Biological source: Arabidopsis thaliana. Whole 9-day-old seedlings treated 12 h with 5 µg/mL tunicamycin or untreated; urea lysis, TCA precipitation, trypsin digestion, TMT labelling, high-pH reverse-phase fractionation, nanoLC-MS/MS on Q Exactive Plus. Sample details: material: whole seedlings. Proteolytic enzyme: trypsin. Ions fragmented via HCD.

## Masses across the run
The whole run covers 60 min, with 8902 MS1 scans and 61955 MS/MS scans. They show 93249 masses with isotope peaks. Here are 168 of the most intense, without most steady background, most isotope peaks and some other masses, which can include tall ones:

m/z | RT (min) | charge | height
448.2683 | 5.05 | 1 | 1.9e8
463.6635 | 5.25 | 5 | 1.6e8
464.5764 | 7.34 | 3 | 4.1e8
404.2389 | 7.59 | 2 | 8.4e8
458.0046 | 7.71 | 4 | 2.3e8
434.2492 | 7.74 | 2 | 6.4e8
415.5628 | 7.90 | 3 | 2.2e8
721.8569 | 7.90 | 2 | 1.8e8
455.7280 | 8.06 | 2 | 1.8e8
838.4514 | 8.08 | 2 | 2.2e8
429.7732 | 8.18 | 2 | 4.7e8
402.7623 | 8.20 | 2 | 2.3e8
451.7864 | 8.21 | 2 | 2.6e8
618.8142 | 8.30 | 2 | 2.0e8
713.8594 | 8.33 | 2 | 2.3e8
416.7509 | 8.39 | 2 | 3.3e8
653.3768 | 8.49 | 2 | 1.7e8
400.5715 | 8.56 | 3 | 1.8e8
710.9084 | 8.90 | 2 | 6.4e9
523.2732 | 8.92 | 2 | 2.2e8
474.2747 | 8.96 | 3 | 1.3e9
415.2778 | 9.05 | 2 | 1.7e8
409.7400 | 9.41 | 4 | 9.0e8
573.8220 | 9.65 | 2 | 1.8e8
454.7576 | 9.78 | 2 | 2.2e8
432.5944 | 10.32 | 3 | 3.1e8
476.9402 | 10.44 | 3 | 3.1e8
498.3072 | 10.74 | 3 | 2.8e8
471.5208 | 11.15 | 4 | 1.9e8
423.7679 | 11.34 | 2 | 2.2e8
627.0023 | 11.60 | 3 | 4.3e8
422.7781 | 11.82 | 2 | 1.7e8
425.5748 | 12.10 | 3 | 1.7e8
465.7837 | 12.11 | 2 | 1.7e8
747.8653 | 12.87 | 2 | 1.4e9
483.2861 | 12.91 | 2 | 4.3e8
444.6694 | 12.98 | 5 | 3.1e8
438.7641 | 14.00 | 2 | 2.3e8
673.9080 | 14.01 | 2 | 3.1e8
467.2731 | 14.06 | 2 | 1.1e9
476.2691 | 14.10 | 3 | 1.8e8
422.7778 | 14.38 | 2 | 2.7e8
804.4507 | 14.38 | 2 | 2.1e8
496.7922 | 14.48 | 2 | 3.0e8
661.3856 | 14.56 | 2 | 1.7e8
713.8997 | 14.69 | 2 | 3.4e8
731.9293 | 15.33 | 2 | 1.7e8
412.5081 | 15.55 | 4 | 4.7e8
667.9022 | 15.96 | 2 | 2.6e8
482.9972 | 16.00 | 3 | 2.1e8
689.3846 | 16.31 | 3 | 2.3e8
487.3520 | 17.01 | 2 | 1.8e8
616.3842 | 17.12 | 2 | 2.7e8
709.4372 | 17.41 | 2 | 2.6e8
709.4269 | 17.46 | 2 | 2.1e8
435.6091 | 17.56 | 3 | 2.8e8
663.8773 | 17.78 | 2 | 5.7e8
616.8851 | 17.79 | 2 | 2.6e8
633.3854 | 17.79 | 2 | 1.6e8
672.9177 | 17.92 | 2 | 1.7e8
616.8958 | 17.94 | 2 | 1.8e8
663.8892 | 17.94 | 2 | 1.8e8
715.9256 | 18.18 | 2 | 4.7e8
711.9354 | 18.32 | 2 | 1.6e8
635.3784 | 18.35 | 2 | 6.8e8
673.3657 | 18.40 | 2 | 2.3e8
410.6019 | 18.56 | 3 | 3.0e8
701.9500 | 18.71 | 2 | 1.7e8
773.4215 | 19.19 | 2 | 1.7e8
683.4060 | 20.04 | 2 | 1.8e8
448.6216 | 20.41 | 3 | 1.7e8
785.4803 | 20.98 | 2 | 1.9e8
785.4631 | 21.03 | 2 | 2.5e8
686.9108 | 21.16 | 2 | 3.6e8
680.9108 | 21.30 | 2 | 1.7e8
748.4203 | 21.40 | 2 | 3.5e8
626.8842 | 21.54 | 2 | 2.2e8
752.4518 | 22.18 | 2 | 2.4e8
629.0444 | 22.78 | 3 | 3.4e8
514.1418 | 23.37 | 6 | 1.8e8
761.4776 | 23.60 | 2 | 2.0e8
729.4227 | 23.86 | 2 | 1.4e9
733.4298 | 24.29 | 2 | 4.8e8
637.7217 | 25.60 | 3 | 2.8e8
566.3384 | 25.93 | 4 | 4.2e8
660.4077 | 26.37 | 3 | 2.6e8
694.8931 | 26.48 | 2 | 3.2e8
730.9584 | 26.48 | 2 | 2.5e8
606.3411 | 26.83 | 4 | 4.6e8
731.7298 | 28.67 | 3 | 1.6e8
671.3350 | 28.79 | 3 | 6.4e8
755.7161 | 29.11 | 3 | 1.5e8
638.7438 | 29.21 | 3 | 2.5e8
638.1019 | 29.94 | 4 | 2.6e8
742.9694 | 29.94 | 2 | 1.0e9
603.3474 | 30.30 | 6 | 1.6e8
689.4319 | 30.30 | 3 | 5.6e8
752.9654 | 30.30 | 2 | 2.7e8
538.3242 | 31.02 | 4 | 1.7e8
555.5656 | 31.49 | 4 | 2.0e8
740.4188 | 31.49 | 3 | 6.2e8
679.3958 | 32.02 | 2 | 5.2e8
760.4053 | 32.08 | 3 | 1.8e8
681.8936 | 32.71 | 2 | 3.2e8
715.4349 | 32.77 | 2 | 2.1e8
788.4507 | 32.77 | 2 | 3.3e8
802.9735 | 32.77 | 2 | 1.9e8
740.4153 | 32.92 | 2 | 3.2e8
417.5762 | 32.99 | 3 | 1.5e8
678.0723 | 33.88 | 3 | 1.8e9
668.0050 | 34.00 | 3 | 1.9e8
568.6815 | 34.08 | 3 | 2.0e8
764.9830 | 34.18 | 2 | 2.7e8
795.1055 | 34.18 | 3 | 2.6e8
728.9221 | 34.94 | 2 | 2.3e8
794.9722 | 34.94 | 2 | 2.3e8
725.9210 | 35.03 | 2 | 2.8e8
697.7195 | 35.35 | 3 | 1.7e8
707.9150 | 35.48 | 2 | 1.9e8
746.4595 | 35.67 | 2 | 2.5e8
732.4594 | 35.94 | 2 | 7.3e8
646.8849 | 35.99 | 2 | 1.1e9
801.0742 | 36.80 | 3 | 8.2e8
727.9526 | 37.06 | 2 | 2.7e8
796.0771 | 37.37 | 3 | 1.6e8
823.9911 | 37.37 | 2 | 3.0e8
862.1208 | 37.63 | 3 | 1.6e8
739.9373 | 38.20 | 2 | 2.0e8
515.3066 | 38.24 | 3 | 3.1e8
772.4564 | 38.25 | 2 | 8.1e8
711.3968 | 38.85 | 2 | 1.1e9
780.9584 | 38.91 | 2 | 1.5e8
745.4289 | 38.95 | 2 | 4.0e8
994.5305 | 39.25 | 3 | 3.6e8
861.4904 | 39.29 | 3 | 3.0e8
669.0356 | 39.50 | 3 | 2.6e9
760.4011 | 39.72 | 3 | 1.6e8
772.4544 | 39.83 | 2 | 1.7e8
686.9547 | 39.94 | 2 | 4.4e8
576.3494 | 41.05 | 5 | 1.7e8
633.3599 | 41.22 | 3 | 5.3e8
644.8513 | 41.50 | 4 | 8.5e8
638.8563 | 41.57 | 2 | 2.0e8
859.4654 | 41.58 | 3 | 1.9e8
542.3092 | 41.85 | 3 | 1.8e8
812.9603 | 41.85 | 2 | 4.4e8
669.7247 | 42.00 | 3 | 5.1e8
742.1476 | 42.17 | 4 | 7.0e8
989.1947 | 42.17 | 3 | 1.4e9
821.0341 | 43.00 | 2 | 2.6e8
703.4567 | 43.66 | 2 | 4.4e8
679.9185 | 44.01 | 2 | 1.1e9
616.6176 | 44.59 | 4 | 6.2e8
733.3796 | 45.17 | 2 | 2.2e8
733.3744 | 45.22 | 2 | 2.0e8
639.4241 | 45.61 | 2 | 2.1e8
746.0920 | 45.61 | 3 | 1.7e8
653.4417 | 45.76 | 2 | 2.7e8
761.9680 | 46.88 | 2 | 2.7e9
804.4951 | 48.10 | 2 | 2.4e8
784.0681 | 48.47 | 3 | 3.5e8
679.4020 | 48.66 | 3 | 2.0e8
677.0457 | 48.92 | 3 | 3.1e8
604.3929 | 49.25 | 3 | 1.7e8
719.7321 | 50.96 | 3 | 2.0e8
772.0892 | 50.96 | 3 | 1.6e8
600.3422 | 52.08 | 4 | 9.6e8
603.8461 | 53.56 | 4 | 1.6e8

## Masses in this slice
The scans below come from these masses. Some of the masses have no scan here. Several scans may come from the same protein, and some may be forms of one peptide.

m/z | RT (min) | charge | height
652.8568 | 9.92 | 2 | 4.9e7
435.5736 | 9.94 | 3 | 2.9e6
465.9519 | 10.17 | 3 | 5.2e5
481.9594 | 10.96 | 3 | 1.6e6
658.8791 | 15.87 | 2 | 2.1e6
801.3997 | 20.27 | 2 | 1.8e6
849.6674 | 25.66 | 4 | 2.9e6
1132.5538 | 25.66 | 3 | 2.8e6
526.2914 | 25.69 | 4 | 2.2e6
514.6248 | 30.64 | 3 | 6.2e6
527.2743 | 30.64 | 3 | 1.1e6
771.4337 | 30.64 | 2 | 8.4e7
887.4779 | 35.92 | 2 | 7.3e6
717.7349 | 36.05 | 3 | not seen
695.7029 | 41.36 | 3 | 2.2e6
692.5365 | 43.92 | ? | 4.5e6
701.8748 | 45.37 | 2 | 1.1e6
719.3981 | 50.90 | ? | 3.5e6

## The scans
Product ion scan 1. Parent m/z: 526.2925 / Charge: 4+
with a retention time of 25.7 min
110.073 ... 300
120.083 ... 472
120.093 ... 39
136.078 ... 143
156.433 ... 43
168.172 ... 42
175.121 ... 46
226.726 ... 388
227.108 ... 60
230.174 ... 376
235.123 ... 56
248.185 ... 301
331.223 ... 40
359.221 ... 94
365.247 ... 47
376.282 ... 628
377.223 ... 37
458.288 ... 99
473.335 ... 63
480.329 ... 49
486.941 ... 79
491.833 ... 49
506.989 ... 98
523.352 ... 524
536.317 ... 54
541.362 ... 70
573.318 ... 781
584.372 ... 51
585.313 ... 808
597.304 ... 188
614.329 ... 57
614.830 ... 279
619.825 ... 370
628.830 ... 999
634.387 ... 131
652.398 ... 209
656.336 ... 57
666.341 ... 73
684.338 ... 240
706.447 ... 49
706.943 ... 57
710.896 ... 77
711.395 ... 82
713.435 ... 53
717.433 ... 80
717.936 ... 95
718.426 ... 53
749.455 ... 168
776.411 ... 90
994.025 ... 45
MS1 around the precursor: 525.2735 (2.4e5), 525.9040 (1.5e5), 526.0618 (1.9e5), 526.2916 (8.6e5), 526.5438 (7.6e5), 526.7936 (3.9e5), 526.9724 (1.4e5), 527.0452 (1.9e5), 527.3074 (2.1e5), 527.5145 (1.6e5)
Marked peaks: 376.282 y1 +K[TMT6plex], 523.352 y2 +F, 652.398 y3 +E, 749.455 y4 +P, 359.221 b1 +[TMT6plex]-E, 458.288 b2 +V, 573.318 b3 +D, 585.313 b8^2, 628.830 b9^2 +S, 634.387 y3-18, 619.825 b9-18^2, 331.223 a1, 227.108 int PE, 597.304 int PLRDD, 684.338 int PLRDDS, 120.083 immonium F, 230.174 tag ion
Sequences that fit:
  [TMT6plex]-EVDPLRDDSPPEFK[TMT6plex] [firm]
From: At1g75700 (At1g75510, Q9LQZ4)

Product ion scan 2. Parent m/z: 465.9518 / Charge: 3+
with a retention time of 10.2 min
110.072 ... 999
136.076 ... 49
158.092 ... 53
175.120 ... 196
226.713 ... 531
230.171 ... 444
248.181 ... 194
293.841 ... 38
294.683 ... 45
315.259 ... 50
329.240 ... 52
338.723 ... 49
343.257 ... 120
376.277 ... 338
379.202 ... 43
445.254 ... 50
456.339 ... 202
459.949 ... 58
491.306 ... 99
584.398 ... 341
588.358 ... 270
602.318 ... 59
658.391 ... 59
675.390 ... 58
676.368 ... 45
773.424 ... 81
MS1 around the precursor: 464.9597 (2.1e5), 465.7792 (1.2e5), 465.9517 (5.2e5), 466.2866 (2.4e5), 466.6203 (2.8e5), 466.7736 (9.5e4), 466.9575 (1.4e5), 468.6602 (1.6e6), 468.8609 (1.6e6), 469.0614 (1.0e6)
Marked peaks: 376.277 y1 +K[TMT6plex], 491.306 y2 +D, 588.358 y3 +P, 294.683 y3^2, 675.390 y4 +S, 343.257 b1 +[TMT6plex]-I, 456.339 b2 +L, 584.398 b3 +Q, 315.259 a1, 459.949 precursor-18^3, 110.072 immonium H, 230.171 tag ion
Sequences that fit:
  [TMT6plex]-ILQHSPDK[TMT6plex] [good]
From: Probable manganese-transporting ATPase PDR2 (PDR2, Q9LT02)

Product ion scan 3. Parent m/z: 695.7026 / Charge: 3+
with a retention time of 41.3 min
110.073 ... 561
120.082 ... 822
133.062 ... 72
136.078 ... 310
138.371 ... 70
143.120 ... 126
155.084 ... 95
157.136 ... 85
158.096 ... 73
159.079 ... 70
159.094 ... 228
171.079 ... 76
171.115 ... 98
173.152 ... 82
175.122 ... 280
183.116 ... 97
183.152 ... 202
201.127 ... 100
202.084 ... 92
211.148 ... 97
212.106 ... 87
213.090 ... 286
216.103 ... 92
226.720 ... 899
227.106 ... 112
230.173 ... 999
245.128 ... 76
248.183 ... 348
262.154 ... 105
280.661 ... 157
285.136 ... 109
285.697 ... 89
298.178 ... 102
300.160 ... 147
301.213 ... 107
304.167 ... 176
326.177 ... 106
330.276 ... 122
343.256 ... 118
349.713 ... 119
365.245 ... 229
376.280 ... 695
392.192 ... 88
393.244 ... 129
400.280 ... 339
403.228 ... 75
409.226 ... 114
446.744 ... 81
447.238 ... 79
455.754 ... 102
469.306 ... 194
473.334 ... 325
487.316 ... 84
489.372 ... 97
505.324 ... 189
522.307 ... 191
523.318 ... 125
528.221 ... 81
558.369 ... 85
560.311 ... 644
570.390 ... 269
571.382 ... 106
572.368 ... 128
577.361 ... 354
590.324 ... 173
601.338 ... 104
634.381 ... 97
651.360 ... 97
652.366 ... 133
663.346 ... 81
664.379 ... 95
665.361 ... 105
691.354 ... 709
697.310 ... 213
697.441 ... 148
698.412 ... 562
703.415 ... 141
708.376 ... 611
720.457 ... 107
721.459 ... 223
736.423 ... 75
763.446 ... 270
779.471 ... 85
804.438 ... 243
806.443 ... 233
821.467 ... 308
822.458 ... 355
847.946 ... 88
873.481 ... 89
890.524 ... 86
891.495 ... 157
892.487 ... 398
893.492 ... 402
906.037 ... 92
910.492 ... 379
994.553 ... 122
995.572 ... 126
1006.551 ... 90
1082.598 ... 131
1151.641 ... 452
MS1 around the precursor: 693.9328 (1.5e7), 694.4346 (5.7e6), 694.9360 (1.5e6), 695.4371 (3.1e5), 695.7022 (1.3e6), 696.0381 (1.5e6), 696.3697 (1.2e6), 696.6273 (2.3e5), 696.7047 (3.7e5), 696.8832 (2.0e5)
Marked peaks: none made
Sequences that fit: unassigned

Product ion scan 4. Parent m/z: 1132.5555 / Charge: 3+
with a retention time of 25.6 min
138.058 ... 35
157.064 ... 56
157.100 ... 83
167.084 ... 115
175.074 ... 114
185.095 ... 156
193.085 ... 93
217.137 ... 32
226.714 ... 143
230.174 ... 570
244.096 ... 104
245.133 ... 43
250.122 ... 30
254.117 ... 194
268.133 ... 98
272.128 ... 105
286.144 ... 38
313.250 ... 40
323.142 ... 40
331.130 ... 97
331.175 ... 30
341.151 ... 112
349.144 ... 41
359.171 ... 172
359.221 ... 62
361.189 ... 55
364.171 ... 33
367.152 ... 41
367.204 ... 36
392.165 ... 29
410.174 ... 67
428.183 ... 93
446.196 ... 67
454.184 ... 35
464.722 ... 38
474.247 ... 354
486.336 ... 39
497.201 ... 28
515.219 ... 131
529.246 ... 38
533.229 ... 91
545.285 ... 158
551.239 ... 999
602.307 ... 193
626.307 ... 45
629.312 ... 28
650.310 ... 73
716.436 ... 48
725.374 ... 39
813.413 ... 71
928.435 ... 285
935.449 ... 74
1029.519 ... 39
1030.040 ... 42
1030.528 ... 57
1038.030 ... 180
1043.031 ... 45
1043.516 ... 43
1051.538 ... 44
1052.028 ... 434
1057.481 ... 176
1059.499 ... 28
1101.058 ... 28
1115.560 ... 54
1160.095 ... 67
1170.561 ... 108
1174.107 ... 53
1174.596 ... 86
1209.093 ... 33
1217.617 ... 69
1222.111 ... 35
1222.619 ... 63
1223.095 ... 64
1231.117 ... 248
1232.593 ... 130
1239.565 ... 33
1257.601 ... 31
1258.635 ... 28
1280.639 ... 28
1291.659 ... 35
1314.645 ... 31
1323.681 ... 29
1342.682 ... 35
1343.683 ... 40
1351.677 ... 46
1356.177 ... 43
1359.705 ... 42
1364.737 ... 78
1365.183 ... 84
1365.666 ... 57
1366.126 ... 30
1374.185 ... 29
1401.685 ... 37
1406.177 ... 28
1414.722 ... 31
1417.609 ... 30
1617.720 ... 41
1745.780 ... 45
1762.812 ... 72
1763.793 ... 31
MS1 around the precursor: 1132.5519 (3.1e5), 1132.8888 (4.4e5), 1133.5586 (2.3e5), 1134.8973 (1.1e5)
Marked peaks: 193.085 y2 +SS, 367.152 y4 +SS, 454.184 y5 +S, 551.239 y6 +P, 650.310 y7 +V, 935.449 y10 +PST, 359.221 b1 +[TMT6plex]-E, 474.247 b2 +D, 545.285 b3 +A, 602.307 b4 +G, 813.413 b6 +PN, 928.435 b7 +D, 1057.481 b8 +E, 1170.561 b9 +L, 1257.601 b10 +S, 1617.720 b13 +C[Carbamidomethyl]AE, 1745.780 b14 +Q, 1052.028 b15^2 +K[TMT6plex], 1231.117 b18^2 +PFN, 175.074 y2-18, 349.144 y4-18, 533.229 y6-18, 1043.516 b15-17^2, 1222.111 b18-18^2, 1314.645 b20-17^2, 157.100 int PS-28, 167.084 int PS-18, 185.095 int PS, 217.137 int PF-28, 244.096 int DAG, 245.133 int PF, 254.117 int PSS-18, 268.133 int PST-18, 272.128 int PSS, 286.144 int PST, 341.151 int DAGP, 359.171 int PFN, 446.196 int PSSSS, 486.336 int QK[TMT6plex], 716.436 int K[TMT6plex]PFN, 230.174 tag ion, 1222.619 b18-18^2 isotope
Sequences that fit:
  [TMT6plex]-EDAGPNDELSC[Carbamidomethyl]AEQK[TMT6plex]PFNPSTVPSSSSS [firm]
From: Chitinase-like protein 1 (CTL1, Q9MA41)

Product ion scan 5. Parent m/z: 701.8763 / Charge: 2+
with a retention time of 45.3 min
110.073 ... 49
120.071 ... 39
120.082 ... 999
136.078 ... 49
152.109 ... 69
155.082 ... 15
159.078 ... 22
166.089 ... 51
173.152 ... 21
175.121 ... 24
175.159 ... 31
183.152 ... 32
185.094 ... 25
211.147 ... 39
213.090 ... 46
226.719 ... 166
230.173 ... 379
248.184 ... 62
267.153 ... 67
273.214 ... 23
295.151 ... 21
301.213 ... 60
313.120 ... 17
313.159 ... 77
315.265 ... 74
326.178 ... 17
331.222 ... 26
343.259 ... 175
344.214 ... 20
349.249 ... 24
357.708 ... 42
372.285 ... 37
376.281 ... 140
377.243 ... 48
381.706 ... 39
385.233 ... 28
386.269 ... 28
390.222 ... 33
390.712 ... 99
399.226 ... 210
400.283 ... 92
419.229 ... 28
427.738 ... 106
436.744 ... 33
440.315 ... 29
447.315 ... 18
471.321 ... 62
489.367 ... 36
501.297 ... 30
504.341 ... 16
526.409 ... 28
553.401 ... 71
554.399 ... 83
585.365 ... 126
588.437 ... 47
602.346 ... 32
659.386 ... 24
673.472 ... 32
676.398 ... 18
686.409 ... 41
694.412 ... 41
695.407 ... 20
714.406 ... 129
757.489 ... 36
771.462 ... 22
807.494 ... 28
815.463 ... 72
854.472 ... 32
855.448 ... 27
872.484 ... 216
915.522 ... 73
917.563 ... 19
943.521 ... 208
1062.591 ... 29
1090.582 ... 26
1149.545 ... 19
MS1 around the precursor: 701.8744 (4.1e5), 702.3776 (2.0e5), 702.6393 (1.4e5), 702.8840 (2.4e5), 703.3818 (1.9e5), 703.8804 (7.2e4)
Marked peaks: 166.089 y1 +F, 313.159 y2 +F, 301.213 b1 +[TMT6plex]-A, 400.283 b2 +V, 471.321 b3 +A, 585.365 b4 +N, 714.406 b5 +E, 815.463 b6 +T, 872.484 b7 +G, 943.521 b8 +A, 1090.582 b9 +F, 295.151 y2-18, 854.472 b7-18, 855.448 b7-17, 273.214 a1, 372.285 a2, 686.409 a5, 915.522 a8, 1062.591 a9, 159.078 int TG, 120.082 immonium F, 230.173 tag ion
Sequences that fit:
  [TMT6plex]-AVANETGAFFF [firm]
From: Cell division control protein 48 homolog A (CDC48A, P54609) (or a close relative)

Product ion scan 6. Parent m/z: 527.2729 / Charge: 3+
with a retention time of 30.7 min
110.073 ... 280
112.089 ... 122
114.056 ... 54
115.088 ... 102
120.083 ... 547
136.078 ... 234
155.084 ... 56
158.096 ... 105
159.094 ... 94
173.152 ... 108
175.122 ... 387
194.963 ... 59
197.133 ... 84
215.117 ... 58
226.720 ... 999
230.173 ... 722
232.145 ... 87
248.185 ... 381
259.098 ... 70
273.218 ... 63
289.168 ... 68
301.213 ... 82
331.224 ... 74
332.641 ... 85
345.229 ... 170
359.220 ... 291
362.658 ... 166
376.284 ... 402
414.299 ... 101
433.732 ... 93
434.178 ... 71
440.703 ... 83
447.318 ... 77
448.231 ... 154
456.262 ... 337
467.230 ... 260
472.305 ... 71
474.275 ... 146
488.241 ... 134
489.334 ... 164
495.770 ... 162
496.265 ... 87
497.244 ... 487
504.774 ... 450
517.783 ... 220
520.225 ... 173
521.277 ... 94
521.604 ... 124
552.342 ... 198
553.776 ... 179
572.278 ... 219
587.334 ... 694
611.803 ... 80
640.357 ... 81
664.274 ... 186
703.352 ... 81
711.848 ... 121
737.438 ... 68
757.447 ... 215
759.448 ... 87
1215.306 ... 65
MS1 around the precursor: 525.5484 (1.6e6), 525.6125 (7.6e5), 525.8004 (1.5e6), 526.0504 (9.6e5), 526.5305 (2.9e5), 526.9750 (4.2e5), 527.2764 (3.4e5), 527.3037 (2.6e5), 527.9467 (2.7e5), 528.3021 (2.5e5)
Marked peaks: 175.122 y1 +R, 232.145 y2 +G, 345.229 y3 +I, 474.275 y4 +E, 362.658 y6^2 +PD[Cation:Ca], 440.703 y8^2 +GV, 497.244 y9^2 +I, 359.220 b1 +[TMT6plex]-E, 472.305 b2 +I, 587.334 b3 +D, 757.447 b5 +IG, 158.096 y1-17, 215.117 y2-17, 456.262 y4-18, 488.241 y9-18^2, 331.224 a1, 521.277 precursor-18^3, 521.604 precursor-17^3, 112.089 immonium R-17, 230.173 tag ion
Sequences that fit:
  [TMT6plex]-EIDIGVPDEIGR and a calcium ion in place of two protons (+37.947 Da), position not fixed by the fragments [good]
From: Cell division control protein 48 homolog A (CDC48A, P54609) (or a close relative)

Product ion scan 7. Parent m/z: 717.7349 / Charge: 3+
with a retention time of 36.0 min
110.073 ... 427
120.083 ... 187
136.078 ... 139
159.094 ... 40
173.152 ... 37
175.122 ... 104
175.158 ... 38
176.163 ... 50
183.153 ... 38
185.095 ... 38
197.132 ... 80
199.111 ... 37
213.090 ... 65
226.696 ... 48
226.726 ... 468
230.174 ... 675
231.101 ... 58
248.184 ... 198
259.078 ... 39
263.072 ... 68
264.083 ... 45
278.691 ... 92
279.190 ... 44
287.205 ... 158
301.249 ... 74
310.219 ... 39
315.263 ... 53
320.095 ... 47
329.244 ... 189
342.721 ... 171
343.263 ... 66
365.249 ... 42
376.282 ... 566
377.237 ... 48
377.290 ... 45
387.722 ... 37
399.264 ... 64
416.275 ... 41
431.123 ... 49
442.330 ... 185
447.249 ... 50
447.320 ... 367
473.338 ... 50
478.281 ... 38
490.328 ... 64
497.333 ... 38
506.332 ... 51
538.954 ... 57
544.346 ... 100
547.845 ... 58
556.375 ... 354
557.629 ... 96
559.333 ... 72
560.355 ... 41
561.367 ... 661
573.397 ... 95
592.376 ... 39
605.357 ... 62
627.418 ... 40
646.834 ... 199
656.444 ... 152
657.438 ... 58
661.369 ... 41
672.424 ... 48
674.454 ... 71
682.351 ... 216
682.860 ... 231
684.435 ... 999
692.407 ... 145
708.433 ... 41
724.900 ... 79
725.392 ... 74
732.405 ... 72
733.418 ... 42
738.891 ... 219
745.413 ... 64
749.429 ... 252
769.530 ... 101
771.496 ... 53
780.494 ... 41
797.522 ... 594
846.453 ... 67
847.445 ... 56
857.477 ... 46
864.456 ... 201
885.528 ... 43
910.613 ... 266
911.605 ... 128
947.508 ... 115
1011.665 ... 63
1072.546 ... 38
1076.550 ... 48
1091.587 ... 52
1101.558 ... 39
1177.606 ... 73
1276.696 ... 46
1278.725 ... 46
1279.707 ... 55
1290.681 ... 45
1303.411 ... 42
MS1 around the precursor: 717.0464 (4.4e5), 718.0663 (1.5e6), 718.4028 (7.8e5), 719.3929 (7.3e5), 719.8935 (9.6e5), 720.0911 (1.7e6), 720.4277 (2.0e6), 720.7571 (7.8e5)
Marked peaks: 376.282 y1 +K[TMT6plex], 447.320 y2 +A, 561.367 y3 +N, 692.407 y4 +M, 749.429 y5 +G, 864.456 y6 +D, 329.244 b1 +[TMT6plex]-V, 442.330 b2 +L, 556.375 b3 +N, 684.435 b4 +Q, 797.522 b5 +L, 910.613 b6 +L, 1011.665 b7 +T, 732.405 y5-17, 846.453 y6-18, 947.508 y7-64, 1076.550 y8-64, 1177.606 y9-64, 1290.681 y10-64, 780.494 b5-17, 301.249 a1, 656.444 a4, 769.530 a5, 213.090 int TE-18, 231.101 int TE, 263.072 int M[Oxidation]D, 320.095 int M[Oxidation]DG, 230.174 tag ion, 377.290 y1 isotope, 657.438 a4 isotope, 733.418 y5-17 isotope, 847.445 y6-18 isotope, 911.605 b6 isotope
Sequences that fit:
  [TMT6plex]-VLNQLLTEM[Oxidation]DGMNAK[TMT6plex] [firm]
From: Cell division control protein 48 homolog A (CDC48A, P54609) (or a close relative)

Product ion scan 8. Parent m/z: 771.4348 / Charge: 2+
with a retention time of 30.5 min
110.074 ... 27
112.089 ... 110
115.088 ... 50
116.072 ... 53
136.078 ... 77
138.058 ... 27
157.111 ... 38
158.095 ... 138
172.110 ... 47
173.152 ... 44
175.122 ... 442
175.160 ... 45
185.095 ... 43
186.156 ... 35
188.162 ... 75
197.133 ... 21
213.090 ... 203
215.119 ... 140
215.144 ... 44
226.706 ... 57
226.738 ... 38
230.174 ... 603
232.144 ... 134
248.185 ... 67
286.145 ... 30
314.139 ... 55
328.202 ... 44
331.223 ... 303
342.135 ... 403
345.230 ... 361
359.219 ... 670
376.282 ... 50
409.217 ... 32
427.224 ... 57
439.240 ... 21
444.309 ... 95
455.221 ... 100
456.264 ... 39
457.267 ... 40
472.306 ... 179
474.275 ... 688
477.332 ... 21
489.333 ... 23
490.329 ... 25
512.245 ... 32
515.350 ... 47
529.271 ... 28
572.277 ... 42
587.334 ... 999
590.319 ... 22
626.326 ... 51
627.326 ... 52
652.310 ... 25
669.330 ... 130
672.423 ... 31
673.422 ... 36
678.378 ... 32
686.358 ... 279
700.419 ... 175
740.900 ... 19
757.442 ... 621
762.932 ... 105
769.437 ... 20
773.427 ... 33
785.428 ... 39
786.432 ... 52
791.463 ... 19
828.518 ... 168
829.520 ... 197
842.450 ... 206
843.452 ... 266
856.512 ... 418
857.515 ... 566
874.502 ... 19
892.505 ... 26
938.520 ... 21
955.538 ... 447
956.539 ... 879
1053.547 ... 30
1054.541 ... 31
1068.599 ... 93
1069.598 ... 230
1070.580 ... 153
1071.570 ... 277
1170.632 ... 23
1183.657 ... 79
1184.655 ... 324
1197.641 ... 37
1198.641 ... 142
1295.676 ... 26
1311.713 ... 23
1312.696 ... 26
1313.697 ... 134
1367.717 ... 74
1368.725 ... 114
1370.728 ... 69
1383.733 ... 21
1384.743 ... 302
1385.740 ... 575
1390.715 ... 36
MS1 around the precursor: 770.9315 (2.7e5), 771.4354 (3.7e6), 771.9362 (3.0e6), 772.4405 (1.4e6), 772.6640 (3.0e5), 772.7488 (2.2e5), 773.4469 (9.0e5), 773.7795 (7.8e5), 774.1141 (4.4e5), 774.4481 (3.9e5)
Compared with scan 6, the neutral mass is about 37.94 Da lighter. Shared peaks include scan 6's b1, b2, b3, b5, y1, y2, y3 and y4.
Marked peaks: 175.122 y1 +R, 232.144 y2 +G, 345.230 y3 +I, 474.275 y4 +E, 686.358 y6 +PD, 785.428 y7 +V, 842.450 y8 +G, 955.538 y9 +I, 1183.657 y11 +ID, 359.219 b1 +[TMT6plex]-E, 472.306 b2 +I, 587.334 b3 +D, 700.419 b4 +I, 757.442 b5 +G, 856.512 b6 +V, 1068.599 b8 +PD, 1197.641 b9 +E, 157.111 y1-18, 158.095 y1-17, 215.119 y2-17, 328.202 y3-17, 456.264 y4-18, 572.277 y5-17, 669.330 y6-17, 1053.547 y10-17, 331.223 a1, 444.309 a2, 672.423 a4, 828.518 a6, 185.095 int PD-28, 197.133 int VP, 213.090 int PD, 286.145 int DIG, 342.135 int PDE, 455.221 int PDEI, 512.245 int PDEIG, 112.089 immonium R-17, 230.174 tag ion, 1054.541 y10-17 isotope
Sequences that fit:
  [TMT6plex]-EIDIGVPDEIGR [firm]
From: Cell division control protein 48 homolog A (CDC48A, P54609) (or a close relative)

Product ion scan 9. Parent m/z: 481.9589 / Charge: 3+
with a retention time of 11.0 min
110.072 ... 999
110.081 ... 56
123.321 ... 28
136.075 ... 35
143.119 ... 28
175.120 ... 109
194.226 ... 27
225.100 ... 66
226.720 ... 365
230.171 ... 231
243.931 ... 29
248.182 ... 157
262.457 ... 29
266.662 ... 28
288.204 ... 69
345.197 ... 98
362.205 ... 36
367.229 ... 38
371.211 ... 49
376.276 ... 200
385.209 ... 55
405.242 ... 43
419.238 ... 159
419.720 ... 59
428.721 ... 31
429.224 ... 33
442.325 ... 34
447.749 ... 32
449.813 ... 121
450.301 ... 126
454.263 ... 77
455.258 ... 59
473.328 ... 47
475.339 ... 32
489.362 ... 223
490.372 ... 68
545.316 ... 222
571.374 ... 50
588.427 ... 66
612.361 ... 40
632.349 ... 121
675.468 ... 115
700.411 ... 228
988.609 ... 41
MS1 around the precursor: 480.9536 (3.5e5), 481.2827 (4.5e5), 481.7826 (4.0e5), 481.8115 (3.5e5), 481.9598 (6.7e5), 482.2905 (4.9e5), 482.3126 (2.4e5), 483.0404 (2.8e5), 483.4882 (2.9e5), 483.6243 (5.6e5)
Marked peaks: 376.276 y1 +K[TMT6plex], 489.362 y2 +L, 588.427 y3 +V, 675.468 y4 +S, 545.316 b3 +[TMT6plex]-TVD, 632.349 b4 +S, 385.209 b5^2 +H, 428.721 b6^2 +S, 419.720 b6-18^2, 225.100 int SH, 110.072 immonium H, 230.171 tag ion, 429.224 b6^2 isotope, 490.372 y2 isotope
Sequences that fit:
  [TMT6plex]-TVDSHSVLK[TMT6plex] [good]
From: Ubiquitin-conjugating enzyme E2 19 (UBC19, Q9LJZ5)

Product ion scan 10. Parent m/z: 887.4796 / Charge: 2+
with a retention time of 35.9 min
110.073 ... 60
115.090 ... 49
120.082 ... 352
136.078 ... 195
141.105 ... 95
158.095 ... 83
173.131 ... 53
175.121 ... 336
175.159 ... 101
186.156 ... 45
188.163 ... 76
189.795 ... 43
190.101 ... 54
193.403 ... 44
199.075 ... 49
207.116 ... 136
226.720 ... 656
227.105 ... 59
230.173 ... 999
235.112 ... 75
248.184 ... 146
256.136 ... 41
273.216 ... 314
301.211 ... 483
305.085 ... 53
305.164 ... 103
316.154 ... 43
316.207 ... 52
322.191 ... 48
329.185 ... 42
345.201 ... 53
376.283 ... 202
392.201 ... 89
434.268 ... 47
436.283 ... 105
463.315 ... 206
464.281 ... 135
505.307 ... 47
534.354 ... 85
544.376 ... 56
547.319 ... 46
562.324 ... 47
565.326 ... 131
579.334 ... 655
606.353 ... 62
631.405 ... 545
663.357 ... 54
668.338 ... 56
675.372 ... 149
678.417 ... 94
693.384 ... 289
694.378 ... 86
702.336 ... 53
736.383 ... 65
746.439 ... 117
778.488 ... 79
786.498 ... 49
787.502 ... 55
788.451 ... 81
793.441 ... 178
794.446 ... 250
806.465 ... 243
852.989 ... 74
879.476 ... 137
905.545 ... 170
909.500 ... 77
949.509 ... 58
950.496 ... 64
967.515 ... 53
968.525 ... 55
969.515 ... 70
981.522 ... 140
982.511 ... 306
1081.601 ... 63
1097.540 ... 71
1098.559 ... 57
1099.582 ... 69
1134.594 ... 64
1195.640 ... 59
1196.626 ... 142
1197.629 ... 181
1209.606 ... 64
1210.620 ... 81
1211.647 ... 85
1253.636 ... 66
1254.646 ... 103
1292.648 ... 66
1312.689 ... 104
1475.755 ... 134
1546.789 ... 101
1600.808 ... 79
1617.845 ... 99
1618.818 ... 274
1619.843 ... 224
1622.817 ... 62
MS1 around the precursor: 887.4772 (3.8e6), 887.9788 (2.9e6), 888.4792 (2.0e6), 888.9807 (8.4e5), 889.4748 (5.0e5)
Marked peaks: 175.121 y1 +R, 322.191 y2 +F, 579.334 y5 +GLS, 694.378 y6 +D, 981.522 y9 +SSL, 1209.606 y11 +LD, 301.211 b1 +[TMT6plex]-A, 464.281 b2 +Y, 565.326 b3 +T, 678.417 b4 +L, 793.441 b5 +D, 967.515 b7 +SS, 1195.640 b9 +LD, 158.095 y1-17, 305.164 y2-17, 392.201 y3-17, 562.324 y5-17, 1292.648 y12-18, 547.319 b3-18, 949.509 b7-18, 273.216 a1, 436.283 a2, 316.154 int LDS, 120.082 immonium F, 136.078 immonium Y, 230.173 tag ion, 968.525 b7 isotope, 1210.620 y11 isotope
Sequences that fit:
  [TMT6plex]-AYTLDSSLDGLSFR [firm]
From: Cyclic phosphodiesterase (At4g18930, O04147)

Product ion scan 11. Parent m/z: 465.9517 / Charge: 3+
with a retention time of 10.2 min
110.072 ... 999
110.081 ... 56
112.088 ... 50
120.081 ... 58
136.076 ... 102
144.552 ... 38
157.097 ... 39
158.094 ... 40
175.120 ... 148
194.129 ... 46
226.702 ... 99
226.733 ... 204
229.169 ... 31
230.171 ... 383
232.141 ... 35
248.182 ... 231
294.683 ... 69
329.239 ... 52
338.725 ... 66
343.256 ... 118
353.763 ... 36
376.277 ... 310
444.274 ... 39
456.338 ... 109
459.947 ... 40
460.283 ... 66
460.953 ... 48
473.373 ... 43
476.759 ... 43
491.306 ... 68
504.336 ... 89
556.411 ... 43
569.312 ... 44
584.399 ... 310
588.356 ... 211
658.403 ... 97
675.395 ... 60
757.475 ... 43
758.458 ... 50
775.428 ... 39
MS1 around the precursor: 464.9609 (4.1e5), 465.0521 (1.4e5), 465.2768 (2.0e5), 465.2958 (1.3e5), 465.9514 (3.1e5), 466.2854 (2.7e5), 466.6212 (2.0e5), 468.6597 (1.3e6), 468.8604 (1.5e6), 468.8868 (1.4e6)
The same precursor as scan 2 and at about the same time. Recurring here: scan 2's b1, b2, b3, y1, y2, y3, y3^2 and y4.
Marked peaks: 376.277 y1 +K[TMT6plex], 491.306 y2 +D, 588.356 y3 +P, 294.683 y3^2, 675.395 y4 +S, 343.256 b1 +[TMT6plex]-I, 456.338 b2 +L, 584.399 b3 +Q, 444.274 b6-18^2, 556.411 a3, 459.947 precursor-18^3, 460.283 precursor-17^3, 110.072 immonium H, 230.171 tag ion
Sequences that fit:
  [TMT6plex]-ILQHSPDK[TMT6plex] [good]
From: Probable manganese-transporting ATPase PDR2 (PDR2, Q9LT02)

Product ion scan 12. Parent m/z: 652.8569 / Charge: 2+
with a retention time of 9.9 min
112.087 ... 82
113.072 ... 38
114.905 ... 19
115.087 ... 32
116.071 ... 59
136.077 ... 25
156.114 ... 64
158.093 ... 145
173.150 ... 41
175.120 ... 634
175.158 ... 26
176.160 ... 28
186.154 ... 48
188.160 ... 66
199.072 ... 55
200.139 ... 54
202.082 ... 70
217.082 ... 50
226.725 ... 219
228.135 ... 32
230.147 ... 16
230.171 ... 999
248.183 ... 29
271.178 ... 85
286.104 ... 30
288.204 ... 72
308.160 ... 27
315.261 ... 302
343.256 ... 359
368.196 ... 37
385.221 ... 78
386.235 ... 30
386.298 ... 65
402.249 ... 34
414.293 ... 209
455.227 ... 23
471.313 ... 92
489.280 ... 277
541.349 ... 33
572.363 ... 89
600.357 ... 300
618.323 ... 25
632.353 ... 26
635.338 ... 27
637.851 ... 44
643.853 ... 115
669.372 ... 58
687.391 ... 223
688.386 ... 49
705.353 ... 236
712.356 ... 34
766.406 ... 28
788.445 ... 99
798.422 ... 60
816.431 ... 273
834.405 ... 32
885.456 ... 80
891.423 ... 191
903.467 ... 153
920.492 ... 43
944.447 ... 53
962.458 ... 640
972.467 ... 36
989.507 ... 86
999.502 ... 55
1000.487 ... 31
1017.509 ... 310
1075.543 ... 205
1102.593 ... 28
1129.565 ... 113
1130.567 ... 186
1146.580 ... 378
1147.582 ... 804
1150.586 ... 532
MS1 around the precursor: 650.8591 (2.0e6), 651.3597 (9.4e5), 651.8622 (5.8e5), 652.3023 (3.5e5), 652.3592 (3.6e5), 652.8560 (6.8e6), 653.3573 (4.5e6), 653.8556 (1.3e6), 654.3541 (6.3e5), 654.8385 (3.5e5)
Marked peaks: 175.120 y1 +R, 288.204 y2 +L, 402.249 y3 +N, 489.280 y4 +S, 618.323 y5 +E, 705.353 y6 +S, 834.405 y7 +E, 891.423 y8 +G, 962.458 y9 +A, 343.256 b1 +[TMT6plex]-L, 414.293 b2 +A, 471.313 b3 +G, 600.357 b4 +E, 687.391 b5 +S, 816.431 b6 +E, 903.467 b7 +S, 1017.509 b8 +N, 158.093 y1-17, 271.178 y2-17, 385.221 y3-17, 944.447 y9-18, 798.422 b6-18, 885.456 b7-18, 999.502 b8-18, 1000.487 b8-17, 315.261 a1, 386.298 a2, 572.363 a4, 788.445 a6, 989.507 a8, 643.853 precursor-18^2, 199.072 int ES-18, 200.139 int NL-28, 202.082 int SN, 217.082 int ES, 228.135 int NL, 112.087 immonium R-17, 230.171 tag ion, 688.386 b5 isotope
Sequences that fit:
  [TMT6plex]-LAGESESNLR [firm]
From: Cell division control protein 48 homolog A (CDC48A, P54609) (or a close relative)

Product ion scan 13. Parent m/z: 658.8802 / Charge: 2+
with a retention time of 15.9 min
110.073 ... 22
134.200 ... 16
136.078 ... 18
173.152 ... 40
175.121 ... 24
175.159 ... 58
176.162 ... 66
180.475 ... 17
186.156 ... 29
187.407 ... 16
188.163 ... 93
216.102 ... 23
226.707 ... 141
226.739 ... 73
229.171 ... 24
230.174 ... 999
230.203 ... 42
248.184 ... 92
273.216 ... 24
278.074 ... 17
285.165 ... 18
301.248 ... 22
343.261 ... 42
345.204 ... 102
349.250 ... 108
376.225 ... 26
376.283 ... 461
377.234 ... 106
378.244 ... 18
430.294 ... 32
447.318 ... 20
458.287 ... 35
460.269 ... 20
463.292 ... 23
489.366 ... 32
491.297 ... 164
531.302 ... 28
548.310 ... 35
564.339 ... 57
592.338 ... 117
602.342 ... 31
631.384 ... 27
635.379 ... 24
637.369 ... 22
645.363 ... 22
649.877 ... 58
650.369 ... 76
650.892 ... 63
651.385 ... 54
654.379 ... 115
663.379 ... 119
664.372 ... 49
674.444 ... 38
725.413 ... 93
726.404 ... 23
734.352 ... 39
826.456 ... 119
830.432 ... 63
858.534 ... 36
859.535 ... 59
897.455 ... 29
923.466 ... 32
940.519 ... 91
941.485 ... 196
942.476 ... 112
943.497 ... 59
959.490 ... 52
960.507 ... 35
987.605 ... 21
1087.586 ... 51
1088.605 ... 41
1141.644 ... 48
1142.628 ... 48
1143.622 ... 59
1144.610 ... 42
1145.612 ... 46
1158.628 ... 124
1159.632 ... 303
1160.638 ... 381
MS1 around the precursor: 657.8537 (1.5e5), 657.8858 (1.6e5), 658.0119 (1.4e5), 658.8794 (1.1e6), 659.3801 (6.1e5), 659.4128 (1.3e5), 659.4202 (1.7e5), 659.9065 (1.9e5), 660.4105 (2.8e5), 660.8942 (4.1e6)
Marked peaks: 376.283 y1 +K[TMT6plex], 654.379 y3 +YD, 725.413 y4 +A, 940.519 y6 +NT, 377.234 b1 +[TMT6plex]-F, 491.297 b2 +N, 592.338 b3 +T, 663.379 b4 +A, 826.456 b5 +Y, 941.485 b6 +D, 637.369 y3-17, 645.363 b4-18, 923.466 b6-18, 349.250 a1, 463.292 a2, 564.339 a3, 635.379 a4, 649.877 precursor-18^2, 650.369 precursor-17^2, 136.078 immonium Y, 230.174 tag ion, 378.244 b1 isotope, 664.372 b4 isotope, 942.476 b6 isotope
Sequences that fit:
  [TMT6plex]-FNTAYDK[TMT6plex] [firm]
From: COP9 signalosome complex subunit 6b (CSN6B, Q8W1P0)

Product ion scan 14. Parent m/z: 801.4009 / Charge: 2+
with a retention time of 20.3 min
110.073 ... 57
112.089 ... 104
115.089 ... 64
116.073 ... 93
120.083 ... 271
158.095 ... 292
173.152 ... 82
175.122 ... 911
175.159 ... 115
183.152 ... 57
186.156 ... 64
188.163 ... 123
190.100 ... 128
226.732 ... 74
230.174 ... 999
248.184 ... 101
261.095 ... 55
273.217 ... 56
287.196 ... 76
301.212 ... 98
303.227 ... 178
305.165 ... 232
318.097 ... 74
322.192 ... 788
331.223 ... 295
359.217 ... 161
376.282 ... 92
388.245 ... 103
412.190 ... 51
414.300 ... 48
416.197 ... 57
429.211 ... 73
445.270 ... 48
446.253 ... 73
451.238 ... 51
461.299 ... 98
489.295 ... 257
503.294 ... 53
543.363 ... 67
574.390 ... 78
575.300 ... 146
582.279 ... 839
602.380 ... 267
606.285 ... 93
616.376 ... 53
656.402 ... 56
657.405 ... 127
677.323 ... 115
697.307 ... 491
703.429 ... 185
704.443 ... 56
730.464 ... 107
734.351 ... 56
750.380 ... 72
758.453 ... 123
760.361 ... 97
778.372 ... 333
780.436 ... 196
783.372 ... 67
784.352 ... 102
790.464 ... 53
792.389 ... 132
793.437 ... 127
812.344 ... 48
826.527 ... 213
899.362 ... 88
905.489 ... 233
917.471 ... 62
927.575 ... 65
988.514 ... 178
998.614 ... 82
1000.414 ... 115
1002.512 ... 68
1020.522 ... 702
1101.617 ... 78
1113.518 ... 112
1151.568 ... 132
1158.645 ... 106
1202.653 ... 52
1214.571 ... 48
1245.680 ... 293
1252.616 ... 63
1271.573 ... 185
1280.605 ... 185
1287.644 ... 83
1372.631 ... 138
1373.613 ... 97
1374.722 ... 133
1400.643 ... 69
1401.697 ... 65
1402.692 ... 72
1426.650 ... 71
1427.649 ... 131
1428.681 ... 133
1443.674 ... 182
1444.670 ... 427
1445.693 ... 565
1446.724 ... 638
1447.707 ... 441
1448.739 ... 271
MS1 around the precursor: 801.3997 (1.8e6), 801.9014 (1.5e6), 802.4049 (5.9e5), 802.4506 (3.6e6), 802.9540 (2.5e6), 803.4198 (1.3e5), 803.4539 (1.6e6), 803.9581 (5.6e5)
Marked peaks: 175.122 y1 +R, 322.192 y2 +F, 451.238 y3 +E, 582.279 y4 +M, 697.307 y5 +D, 812.344 y6 +D, 899.362 y7 +S, 1000.414 y8 +T, 1113.518 y9 +L, 1214.571 y10 +T, 1271.573 y11 +G, 331.223 b1 +[TMT6plex]-T, 388.245 b2 +G, 489.295 b3 +T, 602.380 b4 +L, 703.429 b5 +T, 790.464 b6 +S, 905.489 b7 +D, 1020.522 b8 +D, 1151.568 b9 +M, 1280.605 b10 +E, 158.095 y1-17, 305.165 y2-17, 1002.512 b8-18, 303.227 a1, 461.299 a3, 574.390 a4, 1252.616 a10, 792.389 precursor-18^2, 261.095 int ME, 318.097 int SDD, 112.089 immonium R-17, 120.083 immonium F, 230.174 tag ion, 704.443 b5 isotope
Sequences that fit:
  [TMT6plex]-TGTLTSDDMEFR [firm]
From: Probable manganese-transporting ATPase PDR2 (PDR2, Q9LT02)

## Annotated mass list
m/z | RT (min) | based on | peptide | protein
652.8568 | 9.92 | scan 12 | [TMT6plex]-LAGESESNLR | CDC48A (or a close relative)
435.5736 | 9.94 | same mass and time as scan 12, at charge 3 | [TMT6plex]-LAGESESNLR | CDC48A (or a close relative)
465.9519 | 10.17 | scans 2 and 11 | [TMT6plex]-ILQHSPDK[TMT6plex] | PDR2
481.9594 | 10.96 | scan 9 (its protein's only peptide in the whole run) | [TMT6plex]-TVDSHSVLK[TMT6plex] | UBC19 (rests on one peptide)
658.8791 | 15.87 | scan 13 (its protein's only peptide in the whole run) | [TMT6plex]-FNTAYDK[TMT6plex] | CSN6B (rests on one peptide)
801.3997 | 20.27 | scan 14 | [TMT6plex]-TGTLTSDDMEFR | PDR2
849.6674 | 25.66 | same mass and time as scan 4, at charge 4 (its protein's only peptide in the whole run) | [TMT6plex]-EDAGPNDELSC[Carbamidomethyl]AEQK[TMT6plex]PFNPSTVPSSSSS | CTL1 (rests on one peptide)
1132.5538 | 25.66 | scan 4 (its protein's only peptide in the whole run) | [TMT6plex]-EDAGPNDELSC[Carbamidomethyl]AEQK[TMT6plex]PFNPSTVPSSSSS | CTL1 (rests on one peptide)
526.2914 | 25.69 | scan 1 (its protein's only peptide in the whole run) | [TMT6plex]-EVDPLRDDSPPEFK[TMT6plex] | At1g75700 (Q9LQZ4) (rests on one peptide)
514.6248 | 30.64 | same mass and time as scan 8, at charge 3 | [TMT6plex]-EIDIGVPDEIGR | CDC48A (or a close relative)
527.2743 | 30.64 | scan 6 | [TMT6plex]-EIDIGVPDEIGR with a calcium ion in place of two protons (+37.947 Da) (unlocalised) | CDC48A (or a close relative)
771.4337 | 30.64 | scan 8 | [TMT6plex]-EIDIGVPDEIGR | CDC48A (or a close relative)
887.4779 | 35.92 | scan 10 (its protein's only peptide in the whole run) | [TMT6plex]-AYTLDSSLDGLSFR | At4g18930 (rests on one peptide)
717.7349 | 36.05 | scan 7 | [TMT6plex]-VLNQLLTEM[Oxidation]DGMNAK[TMT6plex] | CDC48A (or a close relative)
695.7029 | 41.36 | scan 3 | unknown | -
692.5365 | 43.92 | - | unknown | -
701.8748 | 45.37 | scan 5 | [TMT6plex]-AVANETGAFFF | CDC48A (or a close relative)
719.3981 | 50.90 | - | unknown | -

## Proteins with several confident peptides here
- Scans 2, 11 and 14: 2 peptides of Probable manganese-transporting ATPase PDR2 (PDR2, Q9LT02). These scans cover residues 350-357 and 493-504 of its 1179 residues.
- Scans 5, 6, 7, 8 and 12: 4 peptides of Cell division control protein 48 homolog A (CDC48A, P54609). These scans cover residues 260-270, 281-290, 369-380 and 604-618 of its 809 residues. Each could also come from a close relative.